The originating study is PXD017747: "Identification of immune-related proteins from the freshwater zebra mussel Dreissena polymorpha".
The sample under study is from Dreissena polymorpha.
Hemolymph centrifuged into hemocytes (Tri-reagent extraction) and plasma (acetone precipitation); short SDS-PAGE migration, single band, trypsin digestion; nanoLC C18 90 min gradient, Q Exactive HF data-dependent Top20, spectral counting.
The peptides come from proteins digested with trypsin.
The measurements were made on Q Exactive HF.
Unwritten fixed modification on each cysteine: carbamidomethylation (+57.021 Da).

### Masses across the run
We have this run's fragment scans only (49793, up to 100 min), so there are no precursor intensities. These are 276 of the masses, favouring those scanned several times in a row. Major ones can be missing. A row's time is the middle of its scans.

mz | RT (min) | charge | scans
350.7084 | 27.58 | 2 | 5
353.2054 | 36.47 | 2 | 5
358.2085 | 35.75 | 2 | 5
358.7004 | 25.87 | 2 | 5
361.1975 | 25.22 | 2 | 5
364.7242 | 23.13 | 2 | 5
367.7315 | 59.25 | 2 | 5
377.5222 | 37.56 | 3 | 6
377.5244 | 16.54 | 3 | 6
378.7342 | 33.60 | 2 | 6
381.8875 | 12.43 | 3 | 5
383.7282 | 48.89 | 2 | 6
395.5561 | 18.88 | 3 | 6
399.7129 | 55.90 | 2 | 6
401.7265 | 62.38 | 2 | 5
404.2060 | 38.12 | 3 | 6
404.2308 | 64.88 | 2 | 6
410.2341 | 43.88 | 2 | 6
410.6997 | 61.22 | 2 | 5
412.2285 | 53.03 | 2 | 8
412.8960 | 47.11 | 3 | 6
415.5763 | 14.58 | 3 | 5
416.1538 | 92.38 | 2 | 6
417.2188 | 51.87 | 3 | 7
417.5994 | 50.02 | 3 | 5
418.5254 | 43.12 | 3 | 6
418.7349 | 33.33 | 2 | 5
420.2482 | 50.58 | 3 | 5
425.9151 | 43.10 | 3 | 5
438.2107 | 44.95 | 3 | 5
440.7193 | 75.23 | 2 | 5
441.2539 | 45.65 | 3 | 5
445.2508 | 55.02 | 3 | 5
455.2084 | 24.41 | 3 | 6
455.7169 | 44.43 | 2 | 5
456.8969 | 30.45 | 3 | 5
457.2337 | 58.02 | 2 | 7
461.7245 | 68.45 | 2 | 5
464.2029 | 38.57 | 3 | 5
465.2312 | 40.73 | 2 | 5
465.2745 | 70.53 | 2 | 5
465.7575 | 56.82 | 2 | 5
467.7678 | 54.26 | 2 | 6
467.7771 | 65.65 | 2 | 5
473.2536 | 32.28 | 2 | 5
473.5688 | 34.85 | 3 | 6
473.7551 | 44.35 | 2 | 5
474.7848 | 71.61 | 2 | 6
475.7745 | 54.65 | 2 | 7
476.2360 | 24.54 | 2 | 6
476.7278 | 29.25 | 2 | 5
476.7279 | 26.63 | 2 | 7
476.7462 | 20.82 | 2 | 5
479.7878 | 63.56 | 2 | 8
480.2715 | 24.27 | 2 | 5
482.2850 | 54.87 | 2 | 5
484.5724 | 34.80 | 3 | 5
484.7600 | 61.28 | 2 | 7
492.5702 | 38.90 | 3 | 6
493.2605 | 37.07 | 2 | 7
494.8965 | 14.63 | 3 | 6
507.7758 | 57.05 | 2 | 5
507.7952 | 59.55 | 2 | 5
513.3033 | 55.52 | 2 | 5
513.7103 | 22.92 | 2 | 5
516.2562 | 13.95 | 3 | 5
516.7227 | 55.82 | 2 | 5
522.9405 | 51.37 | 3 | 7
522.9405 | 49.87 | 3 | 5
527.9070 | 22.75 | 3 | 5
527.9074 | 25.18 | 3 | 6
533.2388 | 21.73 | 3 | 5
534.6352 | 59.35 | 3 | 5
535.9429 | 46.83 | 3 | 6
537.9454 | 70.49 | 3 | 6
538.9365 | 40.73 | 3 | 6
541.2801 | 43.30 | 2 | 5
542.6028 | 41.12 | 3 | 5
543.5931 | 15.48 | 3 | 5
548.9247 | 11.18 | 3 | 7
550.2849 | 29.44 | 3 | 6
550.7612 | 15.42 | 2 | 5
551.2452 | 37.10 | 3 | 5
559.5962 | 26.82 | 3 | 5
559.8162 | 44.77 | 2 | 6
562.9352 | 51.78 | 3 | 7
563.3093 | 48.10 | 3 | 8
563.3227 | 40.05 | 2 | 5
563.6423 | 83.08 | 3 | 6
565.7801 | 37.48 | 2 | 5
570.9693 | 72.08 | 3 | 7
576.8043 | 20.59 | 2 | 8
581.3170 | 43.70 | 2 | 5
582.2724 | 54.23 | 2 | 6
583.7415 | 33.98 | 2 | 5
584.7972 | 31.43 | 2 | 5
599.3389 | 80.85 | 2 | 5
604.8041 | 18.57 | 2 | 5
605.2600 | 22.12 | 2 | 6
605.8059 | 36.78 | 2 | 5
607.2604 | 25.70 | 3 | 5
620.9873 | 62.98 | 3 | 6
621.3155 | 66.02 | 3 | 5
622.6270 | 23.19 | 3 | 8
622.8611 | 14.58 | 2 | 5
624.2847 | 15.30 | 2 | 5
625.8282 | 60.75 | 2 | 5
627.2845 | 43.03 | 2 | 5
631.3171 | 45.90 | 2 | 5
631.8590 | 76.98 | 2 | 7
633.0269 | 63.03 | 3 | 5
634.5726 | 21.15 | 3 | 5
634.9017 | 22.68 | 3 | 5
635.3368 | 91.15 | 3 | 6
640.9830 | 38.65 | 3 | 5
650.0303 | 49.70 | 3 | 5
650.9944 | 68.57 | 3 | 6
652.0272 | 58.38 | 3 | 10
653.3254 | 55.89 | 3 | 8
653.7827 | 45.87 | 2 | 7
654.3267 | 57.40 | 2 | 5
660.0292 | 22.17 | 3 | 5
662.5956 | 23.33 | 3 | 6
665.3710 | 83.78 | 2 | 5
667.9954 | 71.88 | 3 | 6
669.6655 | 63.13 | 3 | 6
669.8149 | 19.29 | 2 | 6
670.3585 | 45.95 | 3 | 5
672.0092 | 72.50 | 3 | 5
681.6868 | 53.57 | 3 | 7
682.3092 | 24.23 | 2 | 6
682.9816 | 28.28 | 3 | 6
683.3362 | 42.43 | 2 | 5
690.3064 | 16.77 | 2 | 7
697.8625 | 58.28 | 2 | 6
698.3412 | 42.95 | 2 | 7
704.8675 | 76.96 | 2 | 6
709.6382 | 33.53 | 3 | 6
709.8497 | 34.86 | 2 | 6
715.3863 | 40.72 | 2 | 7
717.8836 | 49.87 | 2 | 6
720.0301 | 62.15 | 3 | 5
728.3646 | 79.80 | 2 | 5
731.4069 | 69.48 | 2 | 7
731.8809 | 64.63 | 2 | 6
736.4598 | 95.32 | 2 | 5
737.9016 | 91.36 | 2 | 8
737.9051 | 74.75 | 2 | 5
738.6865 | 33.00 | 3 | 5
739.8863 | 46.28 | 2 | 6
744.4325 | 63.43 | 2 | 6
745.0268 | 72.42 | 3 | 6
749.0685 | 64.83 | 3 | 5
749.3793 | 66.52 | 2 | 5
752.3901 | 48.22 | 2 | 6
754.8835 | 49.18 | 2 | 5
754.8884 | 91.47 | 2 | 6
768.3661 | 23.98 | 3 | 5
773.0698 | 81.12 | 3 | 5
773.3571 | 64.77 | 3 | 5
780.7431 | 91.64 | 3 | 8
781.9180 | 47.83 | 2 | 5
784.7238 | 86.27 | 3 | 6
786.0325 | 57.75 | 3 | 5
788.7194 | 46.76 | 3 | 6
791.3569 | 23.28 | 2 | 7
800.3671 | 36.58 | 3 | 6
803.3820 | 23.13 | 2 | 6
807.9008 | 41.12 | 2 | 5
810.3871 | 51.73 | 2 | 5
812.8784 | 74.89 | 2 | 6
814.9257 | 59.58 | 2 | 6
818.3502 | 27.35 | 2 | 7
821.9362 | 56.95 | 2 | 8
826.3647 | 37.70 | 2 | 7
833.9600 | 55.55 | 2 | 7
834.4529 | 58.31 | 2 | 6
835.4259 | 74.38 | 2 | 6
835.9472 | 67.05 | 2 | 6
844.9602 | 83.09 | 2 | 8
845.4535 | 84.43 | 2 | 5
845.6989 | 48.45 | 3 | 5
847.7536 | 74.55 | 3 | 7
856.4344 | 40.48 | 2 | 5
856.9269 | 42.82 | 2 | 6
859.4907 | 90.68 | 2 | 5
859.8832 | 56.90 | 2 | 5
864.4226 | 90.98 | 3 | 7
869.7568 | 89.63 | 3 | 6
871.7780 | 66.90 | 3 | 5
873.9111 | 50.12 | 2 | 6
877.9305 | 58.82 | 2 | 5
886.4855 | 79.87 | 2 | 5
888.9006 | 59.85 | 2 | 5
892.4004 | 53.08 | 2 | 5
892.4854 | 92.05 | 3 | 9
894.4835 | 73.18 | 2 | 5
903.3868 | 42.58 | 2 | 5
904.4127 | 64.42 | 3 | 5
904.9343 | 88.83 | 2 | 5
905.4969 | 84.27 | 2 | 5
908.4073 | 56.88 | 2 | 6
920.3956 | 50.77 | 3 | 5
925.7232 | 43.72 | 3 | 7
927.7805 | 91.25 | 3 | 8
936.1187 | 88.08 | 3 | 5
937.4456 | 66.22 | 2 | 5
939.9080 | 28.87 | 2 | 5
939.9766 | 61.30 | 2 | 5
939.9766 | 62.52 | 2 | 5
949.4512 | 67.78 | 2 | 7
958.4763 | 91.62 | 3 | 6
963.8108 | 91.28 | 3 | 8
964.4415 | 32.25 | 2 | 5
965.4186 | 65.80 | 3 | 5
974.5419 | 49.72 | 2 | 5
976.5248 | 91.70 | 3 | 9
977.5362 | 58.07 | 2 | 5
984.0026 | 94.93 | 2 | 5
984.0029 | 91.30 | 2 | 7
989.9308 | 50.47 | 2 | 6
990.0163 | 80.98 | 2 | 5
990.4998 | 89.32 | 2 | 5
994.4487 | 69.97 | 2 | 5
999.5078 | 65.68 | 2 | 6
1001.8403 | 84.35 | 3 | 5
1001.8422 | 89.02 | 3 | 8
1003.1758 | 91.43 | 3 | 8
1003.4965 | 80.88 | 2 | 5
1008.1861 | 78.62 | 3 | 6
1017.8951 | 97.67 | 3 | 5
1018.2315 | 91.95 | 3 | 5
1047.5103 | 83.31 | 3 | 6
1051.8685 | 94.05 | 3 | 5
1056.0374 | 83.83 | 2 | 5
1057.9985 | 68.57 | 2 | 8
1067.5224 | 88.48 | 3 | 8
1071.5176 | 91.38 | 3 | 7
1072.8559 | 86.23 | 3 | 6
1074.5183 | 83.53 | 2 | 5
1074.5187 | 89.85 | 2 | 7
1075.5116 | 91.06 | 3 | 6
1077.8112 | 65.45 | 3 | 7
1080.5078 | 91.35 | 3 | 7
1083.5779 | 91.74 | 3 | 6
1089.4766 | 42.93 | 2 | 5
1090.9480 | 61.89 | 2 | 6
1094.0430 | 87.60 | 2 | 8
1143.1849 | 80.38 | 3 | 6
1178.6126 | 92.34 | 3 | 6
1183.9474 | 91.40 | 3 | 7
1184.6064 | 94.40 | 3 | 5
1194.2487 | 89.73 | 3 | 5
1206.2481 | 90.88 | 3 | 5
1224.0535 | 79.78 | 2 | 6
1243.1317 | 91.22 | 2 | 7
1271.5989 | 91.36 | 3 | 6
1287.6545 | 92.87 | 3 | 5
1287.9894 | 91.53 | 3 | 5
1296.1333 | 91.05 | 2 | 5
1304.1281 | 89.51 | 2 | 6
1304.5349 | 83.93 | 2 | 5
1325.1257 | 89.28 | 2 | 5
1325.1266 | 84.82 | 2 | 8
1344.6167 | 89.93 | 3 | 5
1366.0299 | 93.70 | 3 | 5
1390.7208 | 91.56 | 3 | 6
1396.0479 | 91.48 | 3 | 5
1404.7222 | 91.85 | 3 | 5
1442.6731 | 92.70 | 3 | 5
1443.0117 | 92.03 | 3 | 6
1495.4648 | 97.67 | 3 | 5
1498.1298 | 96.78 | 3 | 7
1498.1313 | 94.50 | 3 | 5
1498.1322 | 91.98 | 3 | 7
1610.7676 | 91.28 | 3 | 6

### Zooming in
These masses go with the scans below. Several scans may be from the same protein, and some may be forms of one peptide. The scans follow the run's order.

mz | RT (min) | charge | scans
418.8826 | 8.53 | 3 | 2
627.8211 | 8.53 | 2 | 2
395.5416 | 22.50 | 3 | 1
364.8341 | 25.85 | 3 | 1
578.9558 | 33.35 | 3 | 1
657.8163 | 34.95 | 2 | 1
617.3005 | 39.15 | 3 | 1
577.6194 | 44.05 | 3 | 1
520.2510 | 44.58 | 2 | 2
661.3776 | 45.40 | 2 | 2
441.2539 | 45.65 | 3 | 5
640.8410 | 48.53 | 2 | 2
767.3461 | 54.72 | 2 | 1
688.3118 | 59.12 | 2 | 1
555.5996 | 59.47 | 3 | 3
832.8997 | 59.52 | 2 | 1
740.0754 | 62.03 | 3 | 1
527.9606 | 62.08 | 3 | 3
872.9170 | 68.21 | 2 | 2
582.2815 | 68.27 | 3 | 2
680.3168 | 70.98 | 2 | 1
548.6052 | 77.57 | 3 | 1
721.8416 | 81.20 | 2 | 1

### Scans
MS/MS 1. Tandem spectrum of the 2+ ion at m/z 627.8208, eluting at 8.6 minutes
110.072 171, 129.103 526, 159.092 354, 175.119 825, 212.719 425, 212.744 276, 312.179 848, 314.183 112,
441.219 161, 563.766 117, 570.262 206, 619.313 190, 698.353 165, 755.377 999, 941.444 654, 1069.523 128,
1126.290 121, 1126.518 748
Peak identities:
110.072,immonium H
159.092,immonium W
175.119,y1
312.179,y2
314.183,b4
441.219,y3
563.766,y10 2+
570.262,y4
619.313,parent-NH3 2+
698.353,y5
755.377,y6
941.444,y7
1069.523,y9
1126.518,y10
Sequence: KGGAWGKEEHR, 0.99

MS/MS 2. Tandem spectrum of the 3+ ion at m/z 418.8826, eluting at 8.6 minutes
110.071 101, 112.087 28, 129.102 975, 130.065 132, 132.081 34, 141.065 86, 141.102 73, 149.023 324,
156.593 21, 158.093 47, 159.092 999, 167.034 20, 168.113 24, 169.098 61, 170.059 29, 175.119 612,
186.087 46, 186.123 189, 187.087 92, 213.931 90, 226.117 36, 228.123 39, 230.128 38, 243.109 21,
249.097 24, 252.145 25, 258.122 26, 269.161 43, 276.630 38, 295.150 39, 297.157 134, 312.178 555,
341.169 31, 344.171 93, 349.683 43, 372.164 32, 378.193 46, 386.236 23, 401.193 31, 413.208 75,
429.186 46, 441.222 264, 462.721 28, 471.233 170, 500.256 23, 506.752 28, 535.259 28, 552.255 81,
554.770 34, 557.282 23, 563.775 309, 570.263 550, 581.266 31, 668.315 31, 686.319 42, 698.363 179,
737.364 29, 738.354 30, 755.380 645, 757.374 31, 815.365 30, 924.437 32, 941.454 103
The same neutral mass as scan 1, in a different charge state and at about the same time. Shared peaks include scan 1's y1, y2, y3, y4, y5, y6, y7 and y10 2+.
Peak identities:
110.071,immonium H
112.087,immonium R-NH3
156.593,y2 2+
158.093,y1-NH3
159.092,immonium W
168.113,b2-H2O
169.098,b2-NH3
175.119,y1
186.087,internal GGA
186.123,b2
226.117,b3-NH3
230.128,internal AW-CO
258.122,internal AW
276.630,y4-H2O 2+
295.150,y2-NH3
297.157,b4-NH3
312.178,y2
341.169,y5-NH3 2+
349.683,y5 2+
372.164,internal GGAW
378.193,y6 2+
413.208,parent-NH3 3+
441.222,y3
462.721,y7-NH3 2+
471.233,y7 2+
500.256,b5
506.752,y8 2+
535.259,y9 2+
552.255,y4-H2O
554.770,y10-H2O 2+
557.282,b6
563.775,y10 2+
570.263,y4
698.363,y5
737.364,y6-H2O
738.354,y6-NH3
755.380,y6
924.437,y7-NH3
941.454,y7
Sequence: KGGAWGKEEHR, 0.99

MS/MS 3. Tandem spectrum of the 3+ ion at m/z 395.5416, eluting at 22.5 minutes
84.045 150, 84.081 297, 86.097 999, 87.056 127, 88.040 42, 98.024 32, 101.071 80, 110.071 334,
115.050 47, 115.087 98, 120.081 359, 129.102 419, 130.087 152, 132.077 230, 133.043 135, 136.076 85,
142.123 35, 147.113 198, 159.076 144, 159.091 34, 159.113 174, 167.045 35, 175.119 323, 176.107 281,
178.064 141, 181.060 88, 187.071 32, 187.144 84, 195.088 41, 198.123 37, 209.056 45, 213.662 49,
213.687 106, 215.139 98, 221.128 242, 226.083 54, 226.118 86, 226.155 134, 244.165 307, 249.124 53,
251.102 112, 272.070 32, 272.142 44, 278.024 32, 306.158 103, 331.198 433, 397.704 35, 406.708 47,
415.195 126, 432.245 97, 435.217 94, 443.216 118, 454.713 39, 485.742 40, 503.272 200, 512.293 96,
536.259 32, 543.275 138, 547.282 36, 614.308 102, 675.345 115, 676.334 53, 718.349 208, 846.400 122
Peak identities:
84.081,immonium K-NH3
86.097,immonium L/I
110.071,immonium H
129.102,y1-H2O
130.087,y1-NH3
133.043,immonium C(cam)
147.113,y1
187.144,a2
215.139,b2
226.155,y2-H2O
244.165,y2
397.704,y7-H2O 2+
406.708,y7 2+
435.217,y8 2+
485.742,y9 2+
675.345,y6
Sequence: ITTGHSACLPK, 0.99

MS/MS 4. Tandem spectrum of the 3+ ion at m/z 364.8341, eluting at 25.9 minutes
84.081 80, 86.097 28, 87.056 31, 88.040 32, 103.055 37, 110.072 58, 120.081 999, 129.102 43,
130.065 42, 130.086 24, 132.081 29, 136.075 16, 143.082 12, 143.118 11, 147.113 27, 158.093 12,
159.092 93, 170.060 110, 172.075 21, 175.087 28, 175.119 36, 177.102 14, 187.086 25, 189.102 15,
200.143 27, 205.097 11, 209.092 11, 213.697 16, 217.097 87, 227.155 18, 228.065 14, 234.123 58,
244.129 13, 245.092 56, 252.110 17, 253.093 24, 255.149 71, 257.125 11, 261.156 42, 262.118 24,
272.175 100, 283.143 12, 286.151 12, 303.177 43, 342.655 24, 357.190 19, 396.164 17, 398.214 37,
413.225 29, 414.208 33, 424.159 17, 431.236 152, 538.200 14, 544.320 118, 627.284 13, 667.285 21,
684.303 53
Peak identities:
84.081,immonium K-NH3
87.056,immonium N
88.040,immonium D
110.072,immonium H
120.081,immonium F
129.102,y1-H2O
130.086,y1-NH3
147.113,y1
177.102,internal FG-CO
205.097,internal FG
234.123,a2
244.129,y2-NH3
245.092,b2-NH3
252.110,internal HN
253.093,internal DH
257.125,y4 2+
261.156,y2
262.118,b2
342.655,y6 2+
398.214,y3
424.159,internal GNDH
627.284,y5
667.285,y6-NH3
684.303,y6
Sequence: FNFGNDHNK, 0.99

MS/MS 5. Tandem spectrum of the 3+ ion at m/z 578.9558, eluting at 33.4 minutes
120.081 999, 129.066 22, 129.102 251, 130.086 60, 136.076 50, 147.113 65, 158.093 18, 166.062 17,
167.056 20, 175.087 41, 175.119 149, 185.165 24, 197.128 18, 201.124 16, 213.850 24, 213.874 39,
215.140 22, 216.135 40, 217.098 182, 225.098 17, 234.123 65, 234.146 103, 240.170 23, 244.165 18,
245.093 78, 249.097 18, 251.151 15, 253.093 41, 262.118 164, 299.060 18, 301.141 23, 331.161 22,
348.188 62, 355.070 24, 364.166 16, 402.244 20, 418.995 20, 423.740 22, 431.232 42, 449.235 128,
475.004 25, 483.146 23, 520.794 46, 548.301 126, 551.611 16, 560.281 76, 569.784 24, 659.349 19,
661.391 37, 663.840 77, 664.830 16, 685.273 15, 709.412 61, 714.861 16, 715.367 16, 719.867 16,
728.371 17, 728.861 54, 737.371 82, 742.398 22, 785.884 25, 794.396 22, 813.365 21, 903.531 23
Relative to scan 4, the neutral mass is about 642.37 Da heavier. Recurring here: scan 4's b2 and y1. Shifted by that mass, divided by the ion's charge: that scan's y2 to 903.531 (y8 here), y6 2+ to 663.840 (y12 2+ here).
Peak identities:
120.081,immonium F
129.102,y1-H2O
130.086,y1-NH3
147.113,y1
201.124,internal VT
216.135,y2-H2O
225.098,internal DH-CO
234.123,a2
234.146,y2
245.093,b2-NH3
253.093,internal DH
262.118,b2
331.161,y3-NH3
348.188,y3
449.235,y4
520.794,y9 2+
548.301,y5
661.391,y6
663.840,y12 2+
728.371,y13-H2O 2+
728.861,y13-NH3 2+
737.371,y13 2+
794.396,y14 2+
903.531,y8
Sequence: FNFGNDHNKIVTNSK, 0.99

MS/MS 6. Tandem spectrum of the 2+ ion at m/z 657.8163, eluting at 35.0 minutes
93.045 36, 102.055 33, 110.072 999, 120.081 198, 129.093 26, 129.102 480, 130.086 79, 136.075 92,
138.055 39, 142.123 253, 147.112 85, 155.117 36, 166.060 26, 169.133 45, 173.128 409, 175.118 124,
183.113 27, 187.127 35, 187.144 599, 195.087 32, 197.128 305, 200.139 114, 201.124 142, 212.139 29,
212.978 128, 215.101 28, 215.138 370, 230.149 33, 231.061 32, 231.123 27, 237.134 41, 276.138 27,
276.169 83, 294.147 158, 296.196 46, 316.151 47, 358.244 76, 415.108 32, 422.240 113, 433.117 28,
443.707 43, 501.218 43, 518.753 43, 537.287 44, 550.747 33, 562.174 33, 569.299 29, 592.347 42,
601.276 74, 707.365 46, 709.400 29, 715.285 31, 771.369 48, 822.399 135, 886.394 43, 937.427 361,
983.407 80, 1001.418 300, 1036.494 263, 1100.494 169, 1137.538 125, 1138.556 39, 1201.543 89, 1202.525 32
Peak identities:
120.081,immonium F
129.102,y1-H2O
130.086,y1-NH3
147.112,y1
187.144,a2
197.128,b2-H2O
215.138,b2
230.149,y2-CH4SO
276.138,y2-H2O
294.147,y2
296.196,b3-H2O
316.151,internal TVD
358.244,y3-CH4SO
422.240,y3
433.117,internal DDDS
443.707,y7 2+
501.218,y8 2+
518.753,y9-CH4SO 2+
550.747,y9 2+
592.347,y5-CH4SO
601.276,y10 2+
707.365,y6-CH4SO
771.369,y6
822.399,y7-CH4SO
886.394,y7
937.427,y8-CH4SO
983.407,y8-H2O
1001.418,y8
1036.494,y9-CH4SO
1100.494,y9
1137.538,y10-CH4SO
1201.543,y10
Sequence: ITVDDDSFKM[Oxidation]K, 0.99

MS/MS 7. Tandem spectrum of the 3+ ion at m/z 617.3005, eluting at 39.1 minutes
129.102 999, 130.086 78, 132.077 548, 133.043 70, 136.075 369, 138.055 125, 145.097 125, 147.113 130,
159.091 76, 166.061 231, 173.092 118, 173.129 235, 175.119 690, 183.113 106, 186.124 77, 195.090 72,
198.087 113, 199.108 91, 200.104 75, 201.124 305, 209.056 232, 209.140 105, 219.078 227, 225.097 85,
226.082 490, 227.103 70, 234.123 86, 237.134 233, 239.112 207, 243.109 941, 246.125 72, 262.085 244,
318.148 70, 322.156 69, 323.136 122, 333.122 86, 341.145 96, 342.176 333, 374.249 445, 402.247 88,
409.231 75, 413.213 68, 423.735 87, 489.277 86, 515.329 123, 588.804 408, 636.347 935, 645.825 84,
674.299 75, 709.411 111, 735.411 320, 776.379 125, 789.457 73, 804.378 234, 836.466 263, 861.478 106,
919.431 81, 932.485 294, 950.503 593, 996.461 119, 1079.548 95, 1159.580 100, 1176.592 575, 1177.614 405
Peak identities:
173.129,internal TV-CO
175.119,y1
183.113,internal TV-H2O
199.108,internal PT[Formyl]-CO
201.124,internal TV
219.078,internal AM[Oxidation]
225.097,b2-H2O
226.082,b2-NH3
227.103,internal PT[Formyl]
243.109,b2
262.085,internal M[Oxidation]N
318.148,internal VAM[Oxidation]
323.136,internal NPT[Formyl]-H2O
333.122,internal AM[Oxidation]N
341.145,internal NPT[Formyl]
342.176,b3
374.249,y3
413.213,b4
489.277,y4
588.804,y10 2+
636.347,y5
645.825,y11 2+
674.299,b6
735.411,y6
836.466,y7
932.485,y8-H2O
950.503,y8
1079.548,y9
1159.580,y10-NH3
1176.592,y10
Sequence: NQVAM[Oxidation]NPT[Formyl]NTVFDAKR, 0.90

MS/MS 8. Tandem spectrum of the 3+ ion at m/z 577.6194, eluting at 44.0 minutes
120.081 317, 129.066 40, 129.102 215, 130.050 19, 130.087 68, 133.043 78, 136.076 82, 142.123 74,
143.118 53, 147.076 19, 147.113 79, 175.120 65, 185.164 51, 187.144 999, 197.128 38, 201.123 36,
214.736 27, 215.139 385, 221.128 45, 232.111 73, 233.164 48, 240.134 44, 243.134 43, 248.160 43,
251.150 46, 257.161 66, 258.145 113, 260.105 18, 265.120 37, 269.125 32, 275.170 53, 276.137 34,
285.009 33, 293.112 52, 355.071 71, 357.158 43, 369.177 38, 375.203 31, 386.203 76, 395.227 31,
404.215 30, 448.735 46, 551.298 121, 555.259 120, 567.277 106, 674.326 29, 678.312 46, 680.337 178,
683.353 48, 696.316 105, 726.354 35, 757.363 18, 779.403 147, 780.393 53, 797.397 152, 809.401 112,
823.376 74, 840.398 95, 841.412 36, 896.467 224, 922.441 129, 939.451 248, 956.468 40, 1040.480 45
Peak identities:
120.081,immonium F
129.102,y1-H2O
130.087,y1-NH3
136.076,immonium Y
147.113,y1
257.161,y2-H2O
258.145,y2-NH3
275.170,y2
276.137,b2
375.203,b3
386.203,y3-H2O
404.215,y3
567.277,y4
674.326,b6
678.312,y5-H2O
696.316,y5
757.363,b7-H2O
809.401,y6
922.441,b8
956.468,y7
1040.480,y8-NH3
Sequence: M[Oxidation]KVNGQTFLEYEQK, 0.99

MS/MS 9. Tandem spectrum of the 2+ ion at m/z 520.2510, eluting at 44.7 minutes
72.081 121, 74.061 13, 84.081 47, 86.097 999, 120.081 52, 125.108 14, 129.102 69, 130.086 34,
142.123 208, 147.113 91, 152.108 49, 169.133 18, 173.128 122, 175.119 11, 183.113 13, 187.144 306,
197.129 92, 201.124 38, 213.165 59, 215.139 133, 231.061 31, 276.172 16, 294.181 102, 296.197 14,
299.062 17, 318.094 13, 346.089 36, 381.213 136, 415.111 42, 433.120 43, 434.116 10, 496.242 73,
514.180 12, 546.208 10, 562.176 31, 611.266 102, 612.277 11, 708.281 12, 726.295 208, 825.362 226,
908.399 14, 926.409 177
Against scan 6, the neutral mass is about 275.13 Da lighter. The peaks in common include that scan's b2 and y1. Moved by the same mass: scan 6's y6 to 496.242 (y4 here), y7 to 611.266 (y5 here), y8 to 726.295 (y6 here), y9 to 825.362 (y7 here), y10 to 926.409 (y8 here).
Peak identities:
72.081,immonium V
74.061,immonium T
84.081,immonium K-NH3
86.097,immonium L/I
120.081,immonium F
129.102,y1-H2O
130.086,y1-NH3
147.113,y1
173.128,internal TV-CO
183.113,internal TV-H2O
187.144,a2
197.129,b2-H2O
201.124,internal TV
215.139,b2
231.061,internal DD
276.172,y2-H2O
294.181,y2
296.197,b3-H2O
318.094,internal DDS
346.089,internal DDD
381.213,y3
433.120,internal DDDS
496.242,y4
611.266,y5
708.281,y6-H2O
726.295,y6
825.362,y7
908.399,y8-H2O
926.409,y8
Sequence: ITVDDDSFK, 0.99

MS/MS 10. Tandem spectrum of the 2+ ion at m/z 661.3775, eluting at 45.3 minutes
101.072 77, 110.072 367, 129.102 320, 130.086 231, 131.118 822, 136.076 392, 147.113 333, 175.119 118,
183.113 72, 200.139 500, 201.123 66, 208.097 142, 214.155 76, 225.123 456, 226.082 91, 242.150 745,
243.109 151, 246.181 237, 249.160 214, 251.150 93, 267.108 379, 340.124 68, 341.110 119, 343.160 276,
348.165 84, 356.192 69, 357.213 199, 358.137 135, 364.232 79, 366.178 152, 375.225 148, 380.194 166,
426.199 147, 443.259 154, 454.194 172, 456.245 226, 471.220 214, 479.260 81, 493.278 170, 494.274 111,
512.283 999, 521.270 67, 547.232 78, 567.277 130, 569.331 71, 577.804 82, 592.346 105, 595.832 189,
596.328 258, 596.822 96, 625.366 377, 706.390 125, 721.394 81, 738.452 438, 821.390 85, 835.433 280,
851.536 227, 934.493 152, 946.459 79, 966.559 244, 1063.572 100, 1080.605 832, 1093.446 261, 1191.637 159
Peak identities:
101.072,immonium Q
110.072,immonium H
129.102,y1-H2O
130.086,y1-NH3
147.113,y1
214.155,a2
225.123,b2-NH3
242.150,b2
243.109,internal QN
246.181,y2
251.150,internal IH
267.108,internal HE
343.160,internal NDI
348.165,internal HEV-H2O
356.192,b3
357.213,y3-H2O
358.137,internal QND
364.232,internal LIH
366.178,internal HEV
375.225,y3
380.194,internal IHE
454.194,b4-NH3
456.245,internal NDIL
471.220,b4
479.260,internal IHEV
493.278,internal LIHE
494.274,y4-H2O
512.283,y4
567.277,b5-NH3
595.832,y10-H2O 2+
596.328,y10-NH3 2+
625.366,y5
738.452,y6
851.536,y7
966.559,y8
1063.572,y9-NH3
1080.605,y9
1191.637,y10-NH3
Sequence: IQNDILIHEVK, 0.99

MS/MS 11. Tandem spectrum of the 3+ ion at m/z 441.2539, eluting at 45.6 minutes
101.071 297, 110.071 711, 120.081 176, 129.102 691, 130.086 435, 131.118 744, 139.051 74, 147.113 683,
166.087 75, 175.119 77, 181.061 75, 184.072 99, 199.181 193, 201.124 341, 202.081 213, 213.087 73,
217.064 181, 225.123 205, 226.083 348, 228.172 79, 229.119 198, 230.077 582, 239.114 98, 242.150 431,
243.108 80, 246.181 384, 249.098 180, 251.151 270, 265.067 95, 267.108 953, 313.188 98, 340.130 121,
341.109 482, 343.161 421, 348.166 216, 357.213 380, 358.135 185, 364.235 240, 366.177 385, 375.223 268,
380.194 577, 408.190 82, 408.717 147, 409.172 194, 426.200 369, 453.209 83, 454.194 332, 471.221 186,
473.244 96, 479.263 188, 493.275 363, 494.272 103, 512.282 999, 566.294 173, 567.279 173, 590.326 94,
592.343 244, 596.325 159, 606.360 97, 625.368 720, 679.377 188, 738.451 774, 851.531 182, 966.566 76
The same neutral mass as scan 10, at another charge and at about the same time. Shared peaks include scan 10's y1, y2, y3, y4, y5, y6, y7 and y8.
Peak identities:
101.071,immonium Q
110.071,immonium H
129.102,y1-H2O
130.086,y1-NH3
147.113,y1
201.124,internal DI-CO
202.081,internal ND-CO
225.123,b2-NH3
228.172,y2-H2O
229.119,internal DI
230.077,internal ND
239.114,internal HE-CO
242.150,b2
243.108,internal QN
246.181,y2
249.098,internal HE-H2O
251.151,internal IH
267.108,internal HE
313.188,y5 2+
343.161,internal NDI
348.166,internal HEV-H2O
357.213,y3-H2O
358.135,internal QND
364.235,internal LIH
366.177,internal HEV
375.223,y3
380.194,internal IHE
453.209,b4-H2O
454.194,b4-NH3
471.221,b4
479.263,internal IHEV
493.275,internal LIHE
494.272,y4-H2O
512.282,y4
566.294,b5-H2O
567.279,b5-NH3
596.325,y10-NH3 2+
625.368,y5
679.377,b6-H2O
738.451,y6
851.531,y7
966.566,y8
Sequence: IQNDILIHEVK, 0.95

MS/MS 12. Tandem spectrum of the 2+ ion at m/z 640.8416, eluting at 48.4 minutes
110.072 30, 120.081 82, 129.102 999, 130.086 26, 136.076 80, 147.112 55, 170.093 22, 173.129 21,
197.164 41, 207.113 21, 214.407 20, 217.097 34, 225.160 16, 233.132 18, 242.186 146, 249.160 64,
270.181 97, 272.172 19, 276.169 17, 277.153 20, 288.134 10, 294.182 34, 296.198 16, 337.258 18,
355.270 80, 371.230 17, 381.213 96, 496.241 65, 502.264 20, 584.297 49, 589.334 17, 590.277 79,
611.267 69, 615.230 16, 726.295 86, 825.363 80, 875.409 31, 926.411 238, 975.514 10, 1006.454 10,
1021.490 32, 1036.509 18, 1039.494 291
Against scan 9, this peptide measures about 241.18 Da heavier. Recurring here: that scan's y1, y2, y3, y4, y5, y6, y7 and y8.
Peak identities:
120.081,immonium F
129.102,y1-H2O
130.086,y1-NH3
147.112,y1
225.160,b2-NH3
242.186,b2
276.169,y2-H2O
277.153,y2-NH3
294.182,y2
337.258,b3-H2O
355.270,b3
381.213,y3
496.241,y4
584.297,y10 2+
611.267,y5
726.295,y6
825.363,y7
926.411,y8
1021.490,y9-H2O
1039.494,y9
Sequence: IKITVDDDSFK, 0.99

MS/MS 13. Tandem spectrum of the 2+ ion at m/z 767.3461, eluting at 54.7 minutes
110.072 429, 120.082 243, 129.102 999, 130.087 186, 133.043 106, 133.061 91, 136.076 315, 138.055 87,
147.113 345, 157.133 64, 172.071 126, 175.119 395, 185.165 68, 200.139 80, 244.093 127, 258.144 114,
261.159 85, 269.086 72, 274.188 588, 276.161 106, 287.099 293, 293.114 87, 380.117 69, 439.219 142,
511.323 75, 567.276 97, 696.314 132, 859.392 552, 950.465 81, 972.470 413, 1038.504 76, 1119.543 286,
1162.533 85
Peak identities:
120.082,immonium F
129.102,y1-H2O
130.087,y1-NH3
136.076,immonium Y
147.113,y1
172.071,b2
244.093,internal DQ
258.144,y2-H2O
261.159,internal FI
269.086,b3-H2O
276.161,y2
287.099,b3
293.114,internal YE
439.219,y3
567.276,y4
696.314,y5
859.392,y6
972.470,y7
1119.543,y8
Sequence: GNDQFIYEQYEK, 0.99

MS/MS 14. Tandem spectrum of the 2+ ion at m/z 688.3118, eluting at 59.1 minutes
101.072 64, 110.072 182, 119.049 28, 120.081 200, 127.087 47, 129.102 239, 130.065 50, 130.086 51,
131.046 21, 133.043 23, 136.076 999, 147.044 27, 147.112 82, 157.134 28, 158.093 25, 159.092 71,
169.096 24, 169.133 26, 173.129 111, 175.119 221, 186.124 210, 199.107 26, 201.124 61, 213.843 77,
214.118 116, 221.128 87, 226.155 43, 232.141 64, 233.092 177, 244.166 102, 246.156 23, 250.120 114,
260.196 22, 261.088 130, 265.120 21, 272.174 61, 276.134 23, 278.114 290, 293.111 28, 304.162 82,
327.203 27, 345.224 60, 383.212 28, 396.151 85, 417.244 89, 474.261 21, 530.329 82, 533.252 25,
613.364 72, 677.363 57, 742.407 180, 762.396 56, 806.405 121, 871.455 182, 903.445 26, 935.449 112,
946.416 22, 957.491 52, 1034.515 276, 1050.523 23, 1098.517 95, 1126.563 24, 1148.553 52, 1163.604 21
Peak identities:
136.076,immonium Y
158.093,y1-NH3
175.119,y1
250.120,a2
261.088,b2-NH3
278.114,b2
304.162,y2
417.244,y3
530.329,y4
613.364,y5-CH4SO
677.363,y5
742.407,y6-CH4SO
806.405,y6
871.455,y7-CH4SO
935.449,y7
1034.515,y8-CH4SO
1098.517,y8
1148.553,y9-CH4SO
Sequence: YNYEEM[Oxidation]LLER, 0.99

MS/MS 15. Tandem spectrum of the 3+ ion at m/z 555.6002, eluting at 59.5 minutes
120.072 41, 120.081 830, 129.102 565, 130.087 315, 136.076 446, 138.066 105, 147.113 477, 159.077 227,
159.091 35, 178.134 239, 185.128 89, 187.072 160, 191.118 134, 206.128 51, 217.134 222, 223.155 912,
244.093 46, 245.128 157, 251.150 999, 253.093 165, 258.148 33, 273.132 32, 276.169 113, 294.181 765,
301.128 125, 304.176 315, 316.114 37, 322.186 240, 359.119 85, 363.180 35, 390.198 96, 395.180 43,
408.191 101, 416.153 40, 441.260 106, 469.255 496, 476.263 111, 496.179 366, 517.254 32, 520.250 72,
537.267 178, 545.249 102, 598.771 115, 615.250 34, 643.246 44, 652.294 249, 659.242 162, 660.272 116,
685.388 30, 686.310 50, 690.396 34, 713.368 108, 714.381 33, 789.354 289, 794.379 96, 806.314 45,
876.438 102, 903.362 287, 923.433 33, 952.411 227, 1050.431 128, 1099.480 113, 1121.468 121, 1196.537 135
Peak identities:
120.081,immonium F
129.102,y1-H2O
130.087,y1-NH3
136.076,immonium Y
147.113,y1
185.128,internal LA
217.134,internal FP-CO
223.155,a2
244.093,internal DQ
245.128,internal FP
251.150,b2
253.093,internal HD
273.132,internal YH-CO
276.169,y2-H2O
294.181,y2
301.128,internal YH
304.176,b3-H2O
322.186,b3
359.119,internal DQD
395.180,y6 2+
408.191,internal PFY
416.153,internal YHD
441.260,a4
469.255,b4
496.179,internal HDQD
537.267,y4
545.249,internal PFYH
598.771,y9 2+
652.294,y5
686.310,b11 2+
789.354,y6
876.438,b7
952.411,y7
1099.480,y8
1196.537,y9
Sequence: HLAFPFYHDQDFK, 0.99

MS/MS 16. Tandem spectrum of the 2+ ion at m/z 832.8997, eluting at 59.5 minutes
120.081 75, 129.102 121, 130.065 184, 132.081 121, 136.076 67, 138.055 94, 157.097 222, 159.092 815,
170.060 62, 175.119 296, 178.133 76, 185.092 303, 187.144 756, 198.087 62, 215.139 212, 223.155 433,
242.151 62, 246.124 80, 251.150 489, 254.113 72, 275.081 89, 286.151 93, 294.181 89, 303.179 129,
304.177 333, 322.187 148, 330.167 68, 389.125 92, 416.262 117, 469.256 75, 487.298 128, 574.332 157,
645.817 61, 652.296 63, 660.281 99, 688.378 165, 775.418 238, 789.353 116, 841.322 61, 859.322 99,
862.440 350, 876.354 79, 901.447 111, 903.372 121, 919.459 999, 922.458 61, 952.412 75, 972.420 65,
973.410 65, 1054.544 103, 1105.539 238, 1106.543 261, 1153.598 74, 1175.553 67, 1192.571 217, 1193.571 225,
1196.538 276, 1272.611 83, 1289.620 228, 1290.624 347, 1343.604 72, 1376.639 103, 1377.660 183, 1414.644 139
The same neutral mass as scan 15, in a different charge state and at about the same time. Shared peaks include that scan's b2, b3, b4, y2, y5, y6, y7 and y9.
Peak identities:
120.081,immonium F
129.102,y1-H2O
136.076,immonium Y
223.155,a2
251.150,b2
294.181,y2
304.177,b3-H2O
322.187,b3
469.256,b4
652.296,y5
660.281,internal PFYHD
789.353,y6
952.412,y7
1196.538,y9
1343.604,y10
1414.644,y11
Sequence: HLAFPFYHDQDFK, 0.99
Probably co-isolated: TLDGTCNNLQSPSWGSSNSALQR (3+, m/z 831.72): y1 175.119, b2 215.139, y2 303.179, b3 330.167, y3 416.262, y4 487.298, y5 574.332, y6 688.378, y8 862.440, b8 876.354, y9 919.459, y10 1105.539, y11 1192.571, y12 1289.620

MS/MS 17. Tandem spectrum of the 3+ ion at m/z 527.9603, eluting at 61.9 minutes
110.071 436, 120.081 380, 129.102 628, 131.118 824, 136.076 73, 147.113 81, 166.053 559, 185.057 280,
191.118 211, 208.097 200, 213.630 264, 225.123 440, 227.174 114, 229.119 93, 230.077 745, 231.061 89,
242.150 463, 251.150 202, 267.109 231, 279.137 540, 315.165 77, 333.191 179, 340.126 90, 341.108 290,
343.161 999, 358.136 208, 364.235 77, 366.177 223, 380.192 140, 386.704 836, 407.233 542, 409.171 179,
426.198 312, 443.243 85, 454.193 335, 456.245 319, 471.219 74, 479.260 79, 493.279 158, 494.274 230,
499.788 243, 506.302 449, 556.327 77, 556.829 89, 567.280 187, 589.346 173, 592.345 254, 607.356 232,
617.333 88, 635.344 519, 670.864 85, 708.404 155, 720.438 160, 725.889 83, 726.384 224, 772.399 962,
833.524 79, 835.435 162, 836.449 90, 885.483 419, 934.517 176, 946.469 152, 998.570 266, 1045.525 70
Against scan 10, the neutral mass is about 260.12 Da heavier. The peaks in common include scan 10's b2 and b4. Moved by the same mass: scan 10's y1 to 407.233 (y3 here), y2 to 506.302 (y4 here), y3 to 635.344 (y5 here), y4 to 772.399 (y6 here), y5 to 885.483 (y7 here).
Peak identities:
110.071,immonium H
166.053,y1
225.123,b2-NH3
227.174,internal IL
229.119,internal DI
230.077,internal ND
242.150,b2
251.150,internal IH
267.109,internal HE
279.137,y2
343.161,internal NDI
358.136,internal QND
364.235,internal LIH
366.177,internal HEV
380.192,internal IHE
386.704,y6 2+
407.233,y3
443.243,y7 2+
454.193,b4-NH3
456.245,internal NDIL
471.219,b4
479.260,internal IHEV
493.279,internal LIHE
494.274,internal HEVK
499.788,y8 2+
506.302,y4
556.327,y9 2+
556.829,y9 2+ 13C
567.280,b5-NH3
617.333,y5-H2O
635.344,y5
670.864,y11 2+
708.404,y6-CH4SO
725.889,y12-H2O 2+
726.384,y12-NH3 2+
772.399,y6
885.483,y7
998.570,y8
Sequence: IQNDILIHEVKLM[Oxidation], 0.99

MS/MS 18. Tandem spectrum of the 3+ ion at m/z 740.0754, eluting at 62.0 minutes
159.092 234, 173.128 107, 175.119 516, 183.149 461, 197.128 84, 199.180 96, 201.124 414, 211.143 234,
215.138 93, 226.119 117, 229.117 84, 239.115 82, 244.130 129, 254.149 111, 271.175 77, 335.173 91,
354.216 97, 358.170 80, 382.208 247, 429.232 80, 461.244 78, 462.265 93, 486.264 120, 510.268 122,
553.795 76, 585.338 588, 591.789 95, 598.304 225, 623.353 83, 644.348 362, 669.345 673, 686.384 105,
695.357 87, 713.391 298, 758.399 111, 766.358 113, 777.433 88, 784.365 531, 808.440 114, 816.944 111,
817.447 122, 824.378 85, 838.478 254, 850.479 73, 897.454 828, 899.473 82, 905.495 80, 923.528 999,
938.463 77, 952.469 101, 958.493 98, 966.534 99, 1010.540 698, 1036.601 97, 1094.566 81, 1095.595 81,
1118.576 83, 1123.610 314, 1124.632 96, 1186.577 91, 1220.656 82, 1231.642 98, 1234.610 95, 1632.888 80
Peak identities:
175.119,y1
197.128,internal VP
201.124,internal LD-CO
226.119,b2-NH3
229.117,internal LD
244.130,internal SGV
254.149,internal VPG
335.173,y6 2+
358.170,internal NSGV
382.208,internal PGVQ
461.244,y4
486.264,b5
510.268,internal PGVQQ
553.795,y10-NH3 2+
585.338,b6
598.304,y5
623.353,internal PGVQQL
669.345,y6
766.358,y7-H2O
784.365,y7
808.440,y15-NH3 2+
816.944,y15 2+
817.447,y15 2+ 13C
838.478,b9
897.454,y8
966.534,b10
1010.540,y9
1123.610,y10
1632.888,y15
Sequence: KNSGVVPGVQQLILDAHNTAR as its M+1 isotope, 0.98

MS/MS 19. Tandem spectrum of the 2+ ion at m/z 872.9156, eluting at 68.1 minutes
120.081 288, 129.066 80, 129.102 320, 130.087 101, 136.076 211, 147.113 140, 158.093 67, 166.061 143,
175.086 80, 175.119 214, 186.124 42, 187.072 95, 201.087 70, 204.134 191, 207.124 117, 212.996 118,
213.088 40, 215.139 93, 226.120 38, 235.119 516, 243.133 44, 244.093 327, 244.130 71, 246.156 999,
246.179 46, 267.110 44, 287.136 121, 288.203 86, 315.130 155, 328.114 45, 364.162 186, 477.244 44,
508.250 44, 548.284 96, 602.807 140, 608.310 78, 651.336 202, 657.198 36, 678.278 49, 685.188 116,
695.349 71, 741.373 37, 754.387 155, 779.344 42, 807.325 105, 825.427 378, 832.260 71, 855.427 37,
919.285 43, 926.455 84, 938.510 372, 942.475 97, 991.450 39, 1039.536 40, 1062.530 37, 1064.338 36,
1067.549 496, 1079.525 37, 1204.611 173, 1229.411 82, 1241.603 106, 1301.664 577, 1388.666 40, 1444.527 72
Peak identities:
120.081,immonium F
129.066,b2
158.093,y1-NH3
175.119,y1
187.072,internal AD
201.087,internal AE
207.124,internal PH-CO
215.139,internal EI-CO
235.119,internal PH
243.133,internal EI
244.093,b3
246.156,y2
267.110,internal HE
287.136,a4
315.130,b4
364.162,internal EPH
477.244,internal PHEI
508.250,y4
548.284,internal PHEIA
602.807,y10 2+
651.336,y11 2+
678.278,b7
695.349,internal PHEIAF
754.387,y6
807.325,b8
825.427,y7
938.510,y8
991.450,b10
1067.549,y9
1204.611,y10
1301.664,y11
Sequence: GADAEPHEIAFVFDAR, 0.99

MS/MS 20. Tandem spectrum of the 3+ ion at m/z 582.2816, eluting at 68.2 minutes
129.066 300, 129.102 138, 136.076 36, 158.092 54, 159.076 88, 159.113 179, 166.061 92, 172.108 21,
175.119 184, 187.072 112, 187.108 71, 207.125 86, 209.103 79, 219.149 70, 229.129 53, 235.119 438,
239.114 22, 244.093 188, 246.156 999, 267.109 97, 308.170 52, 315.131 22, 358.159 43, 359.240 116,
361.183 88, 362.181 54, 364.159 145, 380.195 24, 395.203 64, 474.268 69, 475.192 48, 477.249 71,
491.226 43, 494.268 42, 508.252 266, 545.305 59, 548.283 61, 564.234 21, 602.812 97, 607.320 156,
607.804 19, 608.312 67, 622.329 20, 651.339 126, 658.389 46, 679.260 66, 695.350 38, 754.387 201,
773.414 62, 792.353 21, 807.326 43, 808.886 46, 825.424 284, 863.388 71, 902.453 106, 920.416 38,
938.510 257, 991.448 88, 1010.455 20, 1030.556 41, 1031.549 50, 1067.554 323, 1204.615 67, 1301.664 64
Same neutral mass as scan 19, at another charge and at about the same time. Recurring here: that scan's y6, y7, y8, y9, y10, y10 2+, y11 and y11 2+.
Peak identities:
129.066,b2
158.092,y1-NH3
159.076,internal AD-CO
175.119,y1
187.072,internal AD
207.125,internal PH-CO
229.129,y2-NH3
235.119,internal PH
239.114,internal HE-CO
244.093,b3
246.156,y2
267.109,internal HE
315.131,b4
361.183,y3
362.181,internal HEI-H2O
364.159,internal EPH
380.195,internal HEI
477.249,internal PHEI
491.226,y4-NH3
508.252,y4
548.283,internal PHEIA
602.812,y10 2+
607.320,y5
651.339,y11 2+
695.350,internal PHEIAF
754.387,y6
807.326,b8
808.886,y14 2+
825.424,y7
920.416,b9
938.510,y8
991.448,b10
1067.554,y9
1204.615,y10
1301.664,y11
Sequence: GADAEPHEIAFVFDAR, 0.99

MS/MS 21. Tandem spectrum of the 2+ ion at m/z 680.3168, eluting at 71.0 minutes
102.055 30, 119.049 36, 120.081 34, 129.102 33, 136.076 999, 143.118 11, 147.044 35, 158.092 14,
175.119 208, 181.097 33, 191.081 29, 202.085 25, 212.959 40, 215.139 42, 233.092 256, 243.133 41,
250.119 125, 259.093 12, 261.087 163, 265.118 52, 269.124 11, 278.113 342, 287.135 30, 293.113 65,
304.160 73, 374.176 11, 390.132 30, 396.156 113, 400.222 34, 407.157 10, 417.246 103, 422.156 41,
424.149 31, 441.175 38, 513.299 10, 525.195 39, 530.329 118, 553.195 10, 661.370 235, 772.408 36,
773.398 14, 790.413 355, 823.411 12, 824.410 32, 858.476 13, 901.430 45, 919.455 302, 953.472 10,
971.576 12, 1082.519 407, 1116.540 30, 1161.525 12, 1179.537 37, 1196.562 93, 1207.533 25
Relative to scan 14, this peptide measures about 15.99 Da lighter. The peaks in common include that scan's b2, y1, y2, y3 and y4. Moved by the same mass: that scan's y5 to 661.370, y6 to 790.413, y7 to 919.455, y8 to 1082.519.
Peak identities:
102.055,immonium E
136.076,immonium Y
158.092,y1-NH3
175.119,y1
215.139,internal LE-CO
243.133,internal LE
250.119,a2
259.093,internal EE
261.087,b2-NH3
265.118,internal YE-CO
278.113,b2
287.135,y2-NH3
293.113,internal YE
304.160,y2
374.176,internal EML
390.132,internal EEM
400.222,y3-NH3
407.157,internal NYE
417.246,y3
422.156,internal YEE
424.149,b3-NH3
441.175,b3
513.299,y4-NH3
530.329,y4
553.195,b4-NH3
661.370,y5
772.408,y6-H2O
790.413,y6
919.455,y7
1082.519,y8
1179.537,y9-NH3
1196.562,y9
Sequence: YNYEEMLLER, 0.99

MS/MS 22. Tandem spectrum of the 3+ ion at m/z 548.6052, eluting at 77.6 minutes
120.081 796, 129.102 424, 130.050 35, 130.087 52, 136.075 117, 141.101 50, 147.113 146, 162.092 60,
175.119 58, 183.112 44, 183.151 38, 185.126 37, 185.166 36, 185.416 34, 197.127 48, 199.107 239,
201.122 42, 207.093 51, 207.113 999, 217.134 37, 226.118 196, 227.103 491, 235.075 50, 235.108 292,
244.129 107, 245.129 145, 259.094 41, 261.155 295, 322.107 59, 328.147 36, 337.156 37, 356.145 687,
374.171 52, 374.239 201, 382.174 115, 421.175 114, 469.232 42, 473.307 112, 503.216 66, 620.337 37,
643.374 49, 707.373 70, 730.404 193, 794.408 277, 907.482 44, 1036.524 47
Peak identities:
120.081,immonium F
129.102,y1-H2O
130.087,y1-NH3
147.113,y1
183.112,internal IS-H2O
199.107,internal PE-CO
201.122,internal IS
207.113,a2
217.134,internal FP-CO
227.103,internal PE
235.075,internal SM[Oxidation]
235.108,b2
244.129,y2-NH3
245.129,internal FP
259.094,internal EE
261.155,y2
322.107,internal SSM[Oxidation]
356.145,internal PEE
374.171,internal FPE
374.239,y3
382.174,b3
421.175,internal SSM[Oxidation]V
473.307,y4
503.216,internal FPEE
620.337,y5
643.374,y6-CH4SO
707.373,y6
730.404,y7-CH4SO
794.408,y7
907.482,y8
1036.524,y9
Sequence: SFFPEEISSM[Oxidation]VLNK, 0.99

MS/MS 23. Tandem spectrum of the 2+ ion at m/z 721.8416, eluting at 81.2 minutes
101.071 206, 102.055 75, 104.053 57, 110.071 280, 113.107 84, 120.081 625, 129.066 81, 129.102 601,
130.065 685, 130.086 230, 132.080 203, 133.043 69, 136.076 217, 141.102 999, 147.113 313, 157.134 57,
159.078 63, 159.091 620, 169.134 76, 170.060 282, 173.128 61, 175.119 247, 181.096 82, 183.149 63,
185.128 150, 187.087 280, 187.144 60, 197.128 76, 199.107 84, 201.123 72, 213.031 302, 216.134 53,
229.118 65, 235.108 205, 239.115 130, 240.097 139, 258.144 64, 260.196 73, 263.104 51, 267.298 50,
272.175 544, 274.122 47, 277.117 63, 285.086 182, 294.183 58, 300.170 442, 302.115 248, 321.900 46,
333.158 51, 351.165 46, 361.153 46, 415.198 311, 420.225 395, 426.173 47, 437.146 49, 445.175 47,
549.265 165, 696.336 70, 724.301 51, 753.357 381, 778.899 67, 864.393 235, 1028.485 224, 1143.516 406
Peak identities:
101.071,immonium Q
102.055,immonium E
120.081,immonium F
129.102,y1-H2O
130.086,y1-NH3
133.043,immonium C(cam)
147.113,y1
159.091,immonium W
235.108,internal DF-CO
260.196,y2
263.104,internal DF
272.175,a2
274.122,internal CL
277.117,internal FE
300.170,b2
302.115,internal WD
333.158,internal FQG
415.198,b3
420.225,y3
437.146,internal FEC
549.265,y4
696.336,y5
753.357,y6
864.393,y7-NH3
1028.485,y8
1143.516,y9
Sequence: LWDFQGFECLK, 0.99

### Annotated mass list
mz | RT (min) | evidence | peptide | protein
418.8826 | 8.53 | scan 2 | KGGAWGKEEHR | Galectin (A0A9D4KST6)
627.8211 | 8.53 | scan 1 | KGGAWGKEEHR | Galectin (A0A9D4KST6)
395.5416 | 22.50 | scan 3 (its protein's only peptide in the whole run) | ITTGHSACLPK | SCP domain-containing protein (A0A9D4D3B7) (rests on one peptide)
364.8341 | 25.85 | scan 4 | FNFGNDHNK | Galectin (A0A9D4KST6)
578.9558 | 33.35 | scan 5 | FNFGNDHNKIVTNSK | Galectin (A0A9D4KST6)
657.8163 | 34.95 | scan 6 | ITVDDDSFKM[Oxidation]K | Galectin (A0A9D4KST6)
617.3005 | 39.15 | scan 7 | NQVAM[Oxidation]NPT[Formyl]NTVFDAKR | Heat shock protein 70 (A0A9D3YM93)
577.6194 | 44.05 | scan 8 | M[Oxidation]KVNGQTFLEYEQK | Galectin (A0A9D4KST6)
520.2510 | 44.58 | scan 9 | ITVDDDSFK | Galectin (A0A9D4KST6)
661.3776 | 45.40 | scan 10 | IQNDILIHEVK | Galectin (A0A9D4KST6)
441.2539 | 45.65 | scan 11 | IQNDILIHEVK | Galectin (A0A9D4KST6)
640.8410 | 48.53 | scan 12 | IKITVDDDSFK | Galectin (A0A9D4KST6)
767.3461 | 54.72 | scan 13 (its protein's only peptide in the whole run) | GNDQFIYEQYEK | Suppressor of G2 allele of SKP1 (A0A9D4H8V2) (rests on one peptide)
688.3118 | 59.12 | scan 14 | YNYEEM[Oxidation]LLER | C1q domain-containing protein (A0A9D4G9C8)
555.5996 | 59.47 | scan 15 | HLAFPFYHDQDFK | Galectin (A0A9D4KST6)
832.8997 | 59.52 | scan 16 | HLAFPFYHDQDFK | Galectin (A0A9D4KST6)
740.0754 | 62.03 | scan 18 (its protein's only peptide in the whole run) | KNSGVVPGVQQLILDAHNTAR as its M+1 isotope | SCP domain-containing protein (A0A9D4D3B7) (rests on one peptide)
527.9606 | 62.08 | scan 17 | IQNDILIHEVKLM[Oxidation] | Galectin (A0A9D4KST6)
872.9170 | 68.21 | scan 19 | GADAEPHEIAFVFDAR | Galectin (A0A9D4KST6)
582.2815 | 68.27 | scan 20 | GADAEPHEIAFVFDAR | Galectin (A0A9D4KST6)
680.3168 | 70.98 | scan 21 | YNYEEMLLER | C1q domain-containing protein (A0A9D4G9C8)
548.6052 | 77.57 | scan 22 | SFFPEEISSM[Oxidation]VLNK | Heat shock protein 70 (A0A9D3YM93)
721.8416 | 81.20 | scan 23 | LWDFQGFECLK | Lissencephaly-1 homolog (A0A9D4M714)

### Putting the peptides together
- Scans 1, 2, 4, 5, 6, 8, 9, 10, 11, 12, 15, 16, 17, 19 and 20: 11 peptides of Galectin (DPMN_087444, A0A9D4KST6). These scans cover residues 44-123 and 134-146 of its 146 residues.
- Scans 3 and 18: 2 peptides of SCP domain-containing protein (DPMN_043134, A0A9D4D3B7). These scans cover residues 56-87 of its 312 residues.
- Scans 7 and 22: 2 peptides of Heat shock protein 70 (DPMN_076441, A0A9D3YM93). These scans cover residues 57-72 and 113-126 of its 445 residues.